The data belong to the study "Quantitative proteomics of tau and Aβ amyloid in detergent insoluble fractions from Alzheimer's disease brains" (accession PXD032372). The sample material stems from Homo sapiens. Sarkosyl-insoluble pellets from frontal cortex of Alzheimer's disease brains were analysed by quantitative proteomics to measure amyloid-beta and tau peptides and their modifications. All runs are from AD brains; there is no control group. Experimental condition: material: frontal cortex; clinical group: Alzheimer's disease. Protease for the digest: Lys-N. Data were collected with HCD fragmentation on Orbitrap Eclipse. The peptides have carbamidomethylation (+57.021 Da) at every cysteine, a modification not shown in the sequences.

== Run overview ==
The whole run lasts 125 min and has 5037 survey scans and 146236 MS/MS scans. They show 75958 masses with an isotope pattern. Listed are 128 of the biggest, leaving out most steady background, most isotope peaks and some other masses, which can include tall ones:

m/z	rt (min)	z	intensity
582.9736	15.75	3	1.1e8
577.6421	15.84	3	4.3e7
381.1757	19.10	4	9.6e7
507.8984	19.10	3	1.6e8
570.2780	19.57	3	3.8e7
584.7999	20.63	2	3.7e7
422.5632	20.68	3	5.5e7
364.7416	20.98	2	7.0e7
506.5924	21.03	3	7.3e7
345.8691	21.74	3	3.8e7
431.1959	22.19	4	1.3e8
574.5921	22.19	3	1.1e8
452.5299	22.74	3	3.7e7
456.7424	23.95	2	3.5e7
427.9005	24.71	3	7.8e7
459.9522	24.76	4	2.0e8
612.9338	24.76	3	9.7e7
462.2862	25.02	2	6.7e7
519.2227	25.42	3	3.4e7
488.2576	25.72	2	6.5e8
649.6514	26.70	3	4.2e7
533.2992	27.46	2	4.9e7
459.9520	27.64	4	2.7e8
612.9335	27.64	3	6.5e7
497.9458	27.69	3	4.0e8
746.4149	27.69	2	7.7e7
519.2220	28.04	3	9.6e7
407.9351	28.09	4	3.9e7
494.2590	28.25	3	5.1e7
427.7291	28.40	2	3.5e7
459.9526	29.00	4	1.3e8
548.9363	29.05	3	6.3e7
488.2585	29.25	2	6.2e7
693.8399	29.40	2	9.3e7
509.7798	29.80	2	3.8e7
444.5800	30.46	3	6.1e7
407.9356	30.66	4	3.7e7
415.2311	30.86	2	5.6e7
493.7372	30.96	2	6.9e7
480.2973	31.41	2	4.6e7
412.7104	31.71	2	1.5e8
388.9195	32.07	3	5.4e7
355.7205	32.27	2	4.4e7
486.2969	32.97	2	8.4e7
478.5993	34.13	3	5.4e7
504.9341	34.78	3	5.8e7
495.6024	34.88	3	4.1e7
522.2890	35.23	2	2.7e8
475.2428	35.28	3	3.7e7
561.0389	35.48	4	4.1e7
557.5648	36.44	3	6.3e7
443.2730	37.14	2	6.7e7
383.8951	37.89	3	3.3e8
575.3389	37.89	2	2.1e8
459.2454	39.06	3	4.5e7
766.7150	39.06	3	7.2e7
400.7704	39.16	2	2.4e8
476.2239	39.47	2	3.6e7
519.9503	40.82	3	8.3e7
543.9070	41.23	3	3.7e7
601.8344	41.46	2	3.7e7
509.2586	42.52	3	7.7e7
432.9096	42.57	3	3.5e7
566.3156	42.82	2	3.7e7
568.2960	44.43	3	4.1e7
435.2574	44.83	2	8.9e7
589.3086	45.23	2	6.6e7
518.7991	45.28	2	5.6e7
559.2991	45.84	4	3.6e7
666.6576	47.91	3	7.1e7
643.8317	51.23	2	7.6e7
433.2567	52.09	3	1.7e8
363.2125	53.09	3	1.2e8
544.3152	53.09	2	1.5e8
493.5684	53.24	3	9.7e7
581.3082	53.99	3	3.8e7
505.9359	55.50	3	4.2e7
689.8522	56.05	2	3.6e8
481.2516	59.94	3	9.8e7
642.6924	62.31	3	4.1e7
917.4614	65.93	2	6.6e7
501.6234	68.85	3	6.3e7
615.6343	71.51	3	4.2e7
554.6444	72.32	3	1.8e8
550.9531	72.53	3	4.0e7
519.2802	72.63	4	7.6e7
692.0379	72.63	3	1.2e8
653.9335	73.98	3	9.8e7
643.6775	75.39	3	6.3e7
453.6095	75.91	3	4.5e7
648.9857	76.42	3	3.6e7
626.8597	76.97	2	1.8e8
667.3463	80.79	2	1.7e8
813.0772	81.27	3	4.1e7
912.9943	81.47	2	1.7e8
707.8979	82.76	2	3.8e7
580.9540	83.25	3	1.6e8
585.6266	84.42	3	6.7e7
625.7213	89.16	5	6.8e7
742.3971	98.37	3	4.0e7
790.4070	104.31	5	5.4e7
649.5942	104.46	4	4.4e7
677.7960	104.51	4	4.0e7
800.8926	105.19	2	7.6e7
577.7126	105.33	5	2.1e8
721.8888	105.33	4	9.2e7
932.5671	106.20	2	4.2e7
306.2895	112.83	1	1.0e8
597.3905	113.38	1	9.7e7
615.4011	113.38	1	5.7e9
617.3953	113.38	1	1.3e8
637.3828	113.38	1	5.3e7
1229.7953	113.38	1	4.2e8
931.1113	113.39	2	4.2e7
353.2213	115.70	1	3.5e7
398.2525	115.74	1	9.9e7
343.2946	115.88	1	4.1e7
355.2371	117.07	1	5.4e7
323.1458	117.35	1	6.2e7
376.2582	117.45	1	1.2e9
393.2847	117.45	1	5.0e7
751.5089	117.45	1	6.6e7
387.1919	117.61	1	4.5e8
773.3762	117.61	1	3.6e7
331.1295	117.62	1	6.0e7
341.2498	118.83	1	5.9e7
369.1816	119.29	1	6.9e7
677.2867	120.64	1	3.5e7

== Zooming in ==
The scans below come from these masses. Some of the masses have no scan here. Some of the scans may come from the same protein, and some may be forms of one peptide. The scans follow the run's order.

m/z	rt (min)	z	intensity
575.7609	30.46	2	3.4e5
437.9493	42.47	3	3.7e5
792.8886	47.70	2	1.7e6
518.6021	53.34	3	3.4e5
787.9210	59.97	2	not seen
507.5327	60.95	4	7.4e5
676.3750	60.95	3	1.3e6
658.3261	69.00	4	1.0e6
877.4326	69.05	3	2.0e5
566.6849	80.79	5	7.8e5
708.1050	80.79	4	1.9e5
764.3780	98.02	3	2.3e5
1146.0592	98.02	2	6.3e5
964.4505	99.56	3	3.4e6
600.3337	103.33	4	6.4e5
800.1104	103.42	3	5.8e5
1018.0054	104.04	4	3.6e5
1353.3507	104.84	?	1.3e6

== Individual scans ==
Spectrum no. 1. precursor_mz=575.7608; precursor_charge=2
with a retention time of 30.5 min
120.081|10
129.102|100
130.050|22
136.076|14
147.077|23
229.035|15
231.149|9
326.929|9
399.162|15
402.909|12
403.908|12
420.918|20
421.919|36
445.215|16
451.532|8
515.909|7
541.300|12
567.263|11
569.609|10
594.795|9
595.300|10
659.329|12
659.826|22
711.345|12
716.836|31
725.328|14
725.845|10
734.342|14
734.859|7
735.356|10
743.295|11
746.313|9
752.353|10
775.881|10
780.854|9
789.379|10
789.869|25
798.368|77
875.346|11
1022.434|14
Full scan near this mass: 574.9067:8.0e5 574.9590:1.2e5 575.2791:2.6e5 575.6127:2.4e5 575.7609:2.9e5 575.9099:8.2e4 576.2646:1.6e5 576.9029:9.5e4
Leading candidate: KFEAFEHEN - 0.90
Explained peaks:
  445.215 b7++
  399.162 y3
  1022.434 y8
  734.342 b6-H2O
  875.346 y7
  752.353 b6
  120.081 imm F
  746.313 y6

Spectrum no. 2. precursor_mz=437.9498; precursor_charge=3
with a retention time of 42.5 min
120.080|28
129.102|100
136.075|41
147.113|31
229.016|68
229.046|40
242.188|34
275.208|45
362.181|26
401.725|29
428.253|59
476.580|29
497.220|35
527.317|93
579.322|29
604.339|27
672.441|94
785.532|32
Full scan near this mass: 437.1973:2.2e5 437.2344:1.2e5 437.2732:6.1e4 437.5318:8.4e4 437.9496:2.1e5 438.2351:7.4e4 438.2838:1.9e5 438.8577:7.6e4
Leading candidate: KAEVVLGNIIKK - 0.90
Explained peaks:
  129.102 y1-H2O
  672.441 y6
  527.317 b5
  428.253 b4
  275.208 y2
  242.188 internal IK
  785.532 y7
  147.113 y1

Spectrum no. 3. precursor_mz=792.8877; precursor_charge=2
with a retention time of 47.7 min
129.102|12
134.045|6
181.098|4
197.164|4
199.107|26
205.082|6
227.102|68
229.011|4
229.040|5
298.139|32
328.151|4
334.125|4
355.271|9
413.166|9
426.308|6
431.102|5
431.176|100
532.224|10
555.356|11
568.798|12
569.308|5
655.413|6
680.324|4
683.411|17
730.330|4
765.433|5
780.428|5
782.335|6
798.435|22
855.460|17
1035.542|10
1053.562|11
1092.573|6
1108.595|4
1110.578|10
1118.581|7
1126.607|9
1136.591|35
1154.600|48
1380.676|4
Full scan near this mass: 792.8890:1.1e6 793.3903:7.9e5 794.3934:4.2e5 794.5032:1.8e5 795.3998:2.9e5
Leading candidate: KIIAEGAN[Deamidated]GPTTPEAD - 0.99
Explained peaks:
  431.176 y4
  227.102 internal PE
  1154.600 b12
  1136.591 b12-H2O
  298.139 internal PEA
  199.107 internal PT
  798.435 b8
  683.411 b7
  855.460 b9
  568.798 b12-H2O++
  1053.562 b11
  555.356 b5
  532.224 y5
  1035.542 b11-H2O
  1126.607 a12
  413.166 y4-H2O
  355.271 b3
  134.045 y1
  205.082 y2
  655.413 a7
  426.308 b4
  780.428 b8-H2O
  334.125 y3
  181.098 internal PT-H2O
  328.151 internal TPE
  730.330 y7

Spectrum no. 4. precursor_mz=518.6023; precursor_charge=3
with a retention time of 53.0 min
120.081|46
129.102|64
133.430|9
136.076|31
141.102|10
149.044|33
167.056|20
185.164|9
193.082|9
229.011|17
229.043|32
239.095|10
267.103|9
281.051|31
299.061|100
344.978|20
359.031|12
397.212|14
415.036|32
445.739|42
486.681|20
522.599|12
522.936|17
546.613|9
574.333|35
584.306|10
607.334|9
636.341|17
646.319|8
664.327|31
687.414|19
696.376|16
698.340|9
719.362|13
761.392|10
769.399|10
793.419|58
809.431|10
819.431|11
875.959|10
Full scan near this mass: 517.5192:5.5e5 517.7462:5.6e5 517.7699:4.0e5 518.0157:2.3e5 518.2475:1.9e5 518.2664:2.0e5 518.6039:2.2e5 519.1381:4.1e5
Leading candidate: KYDSGIPPYSRASL - 0.60; anything else - 0.40
Explained peaks:
  793.419 y7
  445.739 y8++
  664.327 b6
  136.076 imm Y
  696.376 y6
  397.212 y7++
  761.392 b7
  646.319 b6-H2O

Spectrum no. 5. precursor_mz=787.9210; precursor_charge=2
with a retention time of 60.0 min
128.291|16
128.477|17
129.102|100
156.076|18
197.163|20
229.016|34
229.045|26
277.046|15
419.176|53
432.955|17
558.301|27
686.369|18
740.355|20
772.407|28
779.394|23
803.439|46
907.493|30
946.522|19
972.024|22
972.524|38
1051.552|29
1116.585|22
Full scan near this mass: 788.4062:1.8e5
Leading candidate: KCAVVDVPFGGAKAGV - 0.60; anything else - 0.40
Explained peaks:
  803.439 y9
  772.407 b7
  558.301 b5
  779.394 parent-NH3++
  1116.585 y12

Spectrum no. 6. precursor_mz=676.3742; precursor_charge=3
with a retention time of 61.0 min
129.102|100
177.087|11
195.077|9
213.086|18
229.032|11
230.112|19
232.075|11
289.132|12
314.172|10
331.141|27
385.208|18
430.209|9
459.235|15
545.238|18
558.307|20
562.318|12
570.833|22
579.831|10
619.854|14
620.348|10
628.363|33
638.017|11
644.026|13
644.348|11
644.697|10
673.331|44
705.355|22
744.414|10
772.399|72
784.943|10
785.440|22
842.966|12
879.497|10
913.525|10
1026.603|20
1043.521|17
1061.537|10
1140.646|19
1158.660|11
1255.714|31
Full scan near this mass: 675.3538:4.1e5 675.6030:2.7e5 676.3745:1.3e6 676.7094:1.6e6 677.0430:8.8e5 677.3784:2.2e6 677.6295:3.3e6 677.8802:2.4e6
Leading candidate: KCAVVDVPFGGAKAGVKINP - 0.90
Explained peaks:
  772.399 b7
  673.331 b6
  628.363 y13++
  1255.714 y13
  331.141 internal CAV
  558.307 b5
  230.112 y2
  385.208 internal AVVD
  213.086 y2-NH3
  459.235 b4
  619.854 y13-NH3++
  289.132 b2
  842.966 b17++
  232.075 internal CA
  1158.660 y12
  784.943 y16++
  314.172 internal VVD
  579.831 y12++
  430.209 internal CAVV

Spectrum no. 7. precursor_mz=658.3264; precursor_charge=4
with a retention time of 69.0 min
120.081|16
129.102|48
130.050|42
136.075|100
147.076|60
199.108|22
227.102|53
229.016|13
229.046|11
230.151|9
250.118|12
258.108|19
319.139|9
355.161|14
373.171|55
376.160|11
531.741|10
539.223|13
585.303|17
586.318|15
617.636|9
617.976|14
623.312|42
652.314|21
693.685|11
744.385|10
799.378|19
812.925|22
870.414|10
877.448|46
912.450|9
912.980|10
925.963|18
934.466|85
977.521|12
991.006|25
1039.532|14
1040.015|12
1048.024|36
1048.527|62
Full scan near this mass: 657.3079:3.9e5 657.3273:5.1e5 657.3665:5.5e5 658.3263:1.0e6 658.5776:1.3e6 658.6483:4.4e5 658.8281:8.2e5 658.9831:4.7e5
Leading candidate: KTLAGDVHIVRGDFDENLNYPEQ - 0.90
Explained peaks:
  136.075 imm Y
  934.466 b17++
  1048.527 b19++ isotope
  147.076 y1
  373.171 y3
  227.102 internal PE
  877.448 b16++
  623.312 b17+++
  130.050 y1-NH3
  1048.024 b19++
  991.006 b18++
  812.925 b15++
  199.108 internal PE-CO
  258.108 y2-H2O
  925.963 b17-NH3++
  585.303 b16+++
  120.081 imm F
  586.318 b6
  355.161 y3-H2O
  230.151 b2

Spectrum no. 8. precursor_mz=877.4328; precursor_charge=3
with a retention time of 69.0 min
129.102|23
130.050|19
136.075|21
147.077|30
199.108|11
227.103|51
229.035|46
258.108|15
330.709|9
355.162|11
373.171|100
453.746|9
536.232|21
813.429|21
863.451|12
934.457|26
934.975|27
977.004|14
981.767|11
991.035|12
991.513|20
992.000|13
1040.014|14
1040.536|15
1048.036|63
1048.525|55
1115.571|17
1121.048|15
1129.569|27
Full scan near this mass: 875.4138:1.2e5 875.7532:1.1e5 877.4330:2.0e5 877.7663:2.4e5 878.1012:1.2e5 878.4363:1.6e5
Same neutral mass as scan 7, in a different charge state and at about the same time. The peaks in common include that scan's b17++, b19++, y1 and y3.
Leading candidate: KTLAGDVHIVRGDFDENLNYPEQ - 0.60; anything else - 0.40
Explained peaks:
  373.171 y3
  1048.036 b19++
  227.103 internal PE
  147.077 y1
  1129.569 b20++
  934.457 b17++
  136.075 imm Y
  536.232 y4
  130.050 y1-NH3
  1121.048 b20-NH3++
  258.108 y2-H2O
  355.162 y3-H2O
  199.108 internal PE-CO

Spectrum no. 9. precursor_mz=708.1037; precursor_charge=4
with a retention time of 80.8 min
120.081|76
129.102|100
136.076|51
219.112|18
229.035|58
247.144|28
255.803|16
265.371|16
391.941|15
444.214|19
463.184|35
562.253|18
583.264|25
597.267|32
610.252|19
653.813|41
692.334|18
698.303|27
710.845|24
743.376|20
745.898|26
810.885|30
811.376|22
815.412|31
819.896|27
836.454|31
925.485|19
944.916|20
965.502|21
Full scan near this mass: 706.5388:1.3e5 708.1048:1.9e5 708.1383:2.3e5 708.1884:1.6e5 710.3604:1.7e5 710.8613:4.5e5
Leading candidate: KYERDSNYHLLMSVQESLERKFG - 0.60; anything else - 0.40
Explained peaks:
  120.081 imm F
  136.076 imm Y
  653.813 b10++
  597.267 b9++
  836.454 y7
  810.885 b13-NH3++
  965.502 y8
  692.334 b5

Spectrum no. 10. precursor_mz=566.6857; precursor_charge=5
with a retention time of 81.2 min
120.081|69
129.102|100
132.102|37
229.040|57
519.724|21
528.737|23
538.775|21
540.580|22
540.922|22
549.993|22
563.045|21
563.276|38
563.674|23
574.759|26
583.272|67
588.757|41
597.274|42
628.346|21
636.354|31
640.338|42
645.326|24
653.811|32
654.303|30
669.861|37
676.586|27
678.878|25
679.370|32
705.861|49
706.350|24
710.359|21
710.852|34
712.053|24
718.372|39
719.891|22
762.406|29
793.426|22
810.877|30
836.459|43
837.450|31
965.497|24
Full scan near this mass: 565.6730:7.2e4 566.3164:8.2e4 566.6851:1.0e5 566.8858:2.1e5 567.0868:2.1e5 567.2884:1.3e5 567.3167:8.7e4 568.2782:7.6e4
Leading candidate: KYERDSNYHLLMSVQESLERKFG - 0.90
Explained peaks:
  120.081 imm F
  705.861 y12++
  836.459 y7
  640.338 y11++
  597.274 b9++
  588.757 b9-NH3++
  563.276 parent-NH3^5
  653.811 b10++
  636.354 y5
  810.877 b13-NH3++
  762.406 y13++
  965.497 y8
  528.737 b8++
  538.775 y9-NH3++
  710.359 b11++

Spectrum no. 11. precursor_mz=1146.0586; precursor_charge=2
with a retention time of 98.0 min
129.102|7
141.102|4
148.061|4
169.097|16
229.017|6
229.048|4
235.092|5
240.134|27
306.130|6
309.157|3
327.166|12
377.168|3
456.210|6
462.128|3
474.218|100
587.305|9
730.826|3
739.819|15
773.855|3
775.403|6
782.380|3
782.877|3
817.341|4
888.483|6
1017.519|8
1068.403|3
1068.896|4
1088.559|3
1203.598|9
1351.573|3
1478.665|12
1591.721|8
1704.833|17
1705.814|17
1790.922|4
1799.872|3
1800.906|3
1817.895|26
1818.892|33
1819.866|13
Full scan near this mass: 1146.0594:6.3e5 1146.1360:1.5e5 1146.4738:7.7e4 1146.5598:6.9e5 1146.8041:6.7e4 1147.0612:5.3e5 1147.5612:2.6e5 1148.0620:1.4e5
Leading candidate: KPYEGSILEADCDILIPAASE - 0.99
Explained peaks:
  474.218 y5
  1818.892 b16 isotope
  240.134 internal PAA
  1817.895 b16
  1704.833 b15
  169.097 internal PA
  739.819 b13++
  327.166 internal PAAS
  1478.665 b13
  587.305 y6
  1203.598 b11
  1017.519 b9
  1591.721 b14
  306.130 y3
  456.210 y5-H2O
  775.403 b7
  888.483 b8
  235.092 y2
  148.061 y1
  141.102 internal PA-CO
  1088.559 b10
  1799.872 b16-H2O
  377.168 y4
  1800.906 b16-NH3
  730.826 b13-H2O++
  462.128 internal ADCD

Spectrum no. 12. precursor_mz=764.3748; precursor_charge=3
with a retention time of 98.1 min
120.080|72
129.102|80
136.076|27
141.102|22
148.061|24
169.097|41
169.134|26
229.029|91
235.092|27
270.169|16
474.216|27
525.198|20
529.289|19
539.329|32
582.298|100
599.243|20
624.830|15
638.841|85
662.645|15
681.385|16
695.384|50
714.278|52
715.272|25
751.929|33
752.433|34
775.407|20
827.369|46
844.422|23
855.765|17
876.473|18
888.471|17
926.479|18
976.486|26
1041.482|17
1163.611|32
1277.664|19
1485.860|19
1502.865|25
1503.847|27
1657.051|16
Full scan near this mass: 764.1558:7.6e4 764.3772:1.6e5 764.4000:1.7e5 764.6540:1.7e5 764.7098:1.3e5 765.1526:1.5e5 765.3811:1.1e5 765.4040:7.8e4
The same neutral mass as scan 11, in a different charge state and at about the same time. The peaks in common include scan 11's b7, b8, y1, y2 and y5.
Leading candidate: KPYEGSILEADCDILIPAASE - 0.90
Explained peaks:
  474.216 y5
  136.076 imm Y
  235.092 y2
  148.061 y1
  775.407 b7
  888.471 b8

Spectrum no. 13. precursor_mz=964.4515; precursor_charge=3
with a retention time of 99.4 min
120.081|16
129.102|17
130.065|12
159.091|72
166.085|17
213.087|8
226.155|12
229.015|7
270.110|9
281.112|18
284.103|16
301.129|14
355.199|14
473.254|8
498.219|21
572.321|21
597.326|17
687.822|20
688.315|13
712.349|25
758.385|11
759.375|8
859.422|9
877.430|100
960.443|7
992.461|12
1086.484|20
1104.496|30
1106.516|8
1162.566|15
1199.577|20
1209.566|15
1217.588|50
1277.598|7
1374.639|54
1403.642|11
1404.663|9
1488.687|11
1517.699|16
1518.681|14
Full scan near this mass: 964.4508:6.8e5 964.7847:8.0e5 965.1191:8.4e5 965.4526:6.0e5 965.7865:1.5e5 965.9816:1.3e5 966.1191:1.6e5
Leading candidate: KCIAVGESDGSIWNPDGIDPKELEDF - 0.99
Explained peaks:
  877.430 y7
  159.091 imm W
  1374.639 y12
  1217.588 b12
  1104.496 b11
  712.349 internal PKELED
  572.321 b5
  498.219 internal PDGID
  1086.484 b11-H2O
  1199.577 b12-H2O
  687.822 y12++
  281.112 y2
  597.326 internal PKELE
  166.085 y1
  1517.699 b14
  120.081 imm F
  1162.566 y10
  301.129 internal WN
  355.199 internal PKE
  992.461 y8
  226.155 internal PK
  1403.642 b13
  758.385 b7
  1488.687 y13
  270.110 internal PDG
  859.422 y7-H2O
  473.254 b4
  213.087 internal PD
  960.443 b9
  1277.598 y11

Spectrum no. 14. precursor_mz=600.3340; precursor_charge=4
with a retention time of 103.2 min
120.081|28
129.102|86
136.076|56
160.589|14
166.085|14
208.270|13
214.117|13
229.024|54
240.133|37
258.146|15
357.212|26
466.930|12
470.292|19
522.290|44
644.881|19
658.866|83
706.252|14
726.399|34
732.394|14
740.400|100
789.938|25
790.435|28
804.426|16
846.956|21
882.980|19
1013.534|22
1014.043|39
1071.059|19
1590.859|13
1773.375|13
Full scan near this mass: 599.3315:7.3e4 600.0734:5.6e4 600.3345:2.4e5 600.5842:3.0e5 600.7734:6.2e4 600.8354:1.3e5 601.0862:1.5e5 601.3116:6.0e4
Leading candidate: KYNLGLDLRTAAYVNAIEKVF - 0.90
Explained peaks:
  740.400 b13++
  658.866 b12++
  136.076 imm Y
  522.290 y4
  240.133 internal EK-H2O
  790.435 b14++ isotope
  120.081 imm F
  357.212 internal EKV
  789.938 b14++
  846.956 b15++
  804.426 b7
  258.146 internal EK
  166.085 y1
  732.394 y13-H2O++
  214.117 internal VN

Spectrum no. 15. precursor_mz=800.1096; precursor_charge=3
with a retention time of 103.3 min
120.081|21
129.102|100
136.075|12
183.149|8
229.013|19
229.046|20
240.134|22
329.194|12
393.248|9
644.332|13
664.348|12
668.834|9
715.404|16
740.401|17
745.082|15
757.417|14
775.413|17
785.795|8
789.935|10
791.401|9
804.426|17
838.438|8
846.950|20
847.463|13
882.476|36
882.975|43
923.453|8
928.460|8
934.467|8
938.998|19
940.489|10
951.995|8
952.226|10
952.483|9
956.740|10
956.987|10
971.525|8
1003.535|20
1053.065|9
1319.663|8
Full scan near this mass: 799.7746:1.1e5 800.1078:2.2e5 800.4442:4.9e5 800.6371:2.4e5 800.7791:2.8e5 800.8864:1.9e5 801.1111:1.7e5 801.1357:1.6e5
The same neutral mass as scan 14, at another charge and at about the same time. Recurring here: scan 14's b7, b13++, b14++ and b15++.
Leading candidate: KYNLGLDLRTAAYVNAIEKVF - 0.90
Explained peaks:
  882.975 b16++ isotope
  882.476 b16++
  120.081 imm F
  846.950 b15++
  1003.535 b18++
  804.426 b7
  740.401 b13++
  136.075 imm Y
  329.194 internal RTA
  789.935 b14++
  393.248 y3
  838.438 b15-NH3++

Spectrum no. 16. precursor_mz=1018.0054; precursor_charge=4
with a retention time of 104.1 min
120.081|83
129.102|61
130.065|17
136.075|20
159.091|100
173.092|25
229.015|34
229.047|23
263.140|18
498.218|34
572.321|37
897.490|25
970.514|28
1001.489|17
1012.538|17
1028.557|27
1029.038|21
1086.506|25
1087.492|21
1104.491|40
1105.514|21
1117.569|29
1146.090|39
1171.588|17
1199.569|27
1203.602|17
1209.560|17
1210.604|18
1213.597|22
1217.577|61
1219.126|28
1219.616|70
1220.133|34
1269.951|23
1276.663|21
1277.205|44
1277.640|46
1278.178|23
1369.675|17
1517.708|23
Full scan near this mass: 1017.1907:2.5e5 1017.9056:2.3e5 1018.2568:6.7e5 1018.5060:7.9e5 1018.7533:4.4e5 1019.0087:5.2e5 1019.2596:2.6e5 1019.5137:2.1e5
Relative to scan 13, this peptide measures about 1177.66 Da heavier. The peaks in common include that scan's b5, b11, b12 and b14. Shifted by that mass, divided by the ion's charge: that scan's y12++ to 1276.663 (y23++ here).
Leading candidate: KCIAVGESDGSIWNPDGIDPKELEDFKLQHGSILGFP - 0.60; anything else - 0.40
Explained peaks:
  159.091 imm W
  120.081 imm F
  1219.616 y22-NH3++
  1217.577 b12
  1104.491 b11
  572.321 b5
  498.218 internal PDGID
  1219.126 y22-H2O++
  970.514 y17-H2O++
  1199.569 y33+++
  1086.506 b11-H2O
  1517.708 b14
  1087.492 b11-NH3
  1276.663 y23++
  263.140 y2

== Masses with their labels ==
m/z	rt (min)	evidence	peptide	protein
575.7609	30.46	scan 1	KFEAFEHEN	VPS29
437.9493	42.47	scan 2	KAEVVLGNIIKK	KCNAB2
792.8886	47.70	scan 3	KIIAEGAN[Deamidated]GPTTPEAD	GLUD1 (or a close relative)
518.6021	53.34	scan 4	KYDSGIPPYSRASL (uncertain)	KCNAB2, if the peptide is right
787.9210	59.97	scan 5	KCAVVDVPFGGAKAGV (uncertain)	GLUD1 (or a close relative), if the peptide is right
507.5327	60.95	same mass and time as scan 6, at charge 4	KCAVVDVPFGGAKAGVKINP	GLUD1 (or a close relative)
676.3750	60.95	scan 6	KCAVVDVPFGGAKAGVKINP	GLUD1 (or a close relative)
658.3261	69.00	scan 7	KTLAGDVHIVRGDFDENLNYPEQ	VPS29
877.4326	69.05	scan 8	KTLAGDVHIVRGDFDENLNYPEQ (uncertain)	VPS29, if the peptide is right
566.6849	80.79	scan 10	KYERDSNYHLLMSVQESLERKFG	GLUD1
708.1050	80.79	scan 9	KYERDSNYHLLMSVQESLERKFG (uncertain)	GLUD1, if the peptide is right
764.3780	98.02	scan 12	KPYEGSILEADCDILIPAASE	GLUD1
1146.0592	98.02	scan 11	KPYEGSILEADCDILIPAASE	GLUD1
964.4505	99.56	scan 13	KCIAVGESDGSIWNPDGIDPKELEDF	GLUD1 (or a close relative)
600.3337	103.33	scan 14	KYNLGLDLRTAAYVNAIEKVF	GLUD1 (or a close relative)
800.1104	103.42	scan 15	KYNLGLDLRTAAYVNAIEKVF	GLUD1 (or a close relative)
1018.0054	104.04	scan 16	KCIAVGESDGSIWNPDGIDPKELEDFKLQHGSILGFP (uncertain)	GLUD1 (or a close relative), if the peptide is right
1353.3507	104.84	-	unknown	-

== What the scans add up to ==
- Scans 1 and 7: 2 peptides of Vacuolar protein sorting-associated protein 29 (VPS29, Q9UBQ0). These scans cover residues 50-72 and 118-126 of its 182 residues. Scan 8 may belong here too.
- Scans 3, 6, 10, 11, 12, 13, 14 and 15: 6 peptides of Glutamate dehydrogenase 1, mitochondrial (GLUD1, P00367). These scans cover residues 171-190, 326-351, 365-385, 399-414, 457-479 and 527-547 of its 558 residues. 4 of the peptides could also come from a close relative. Scans 5, 9 and 16 may belong here too.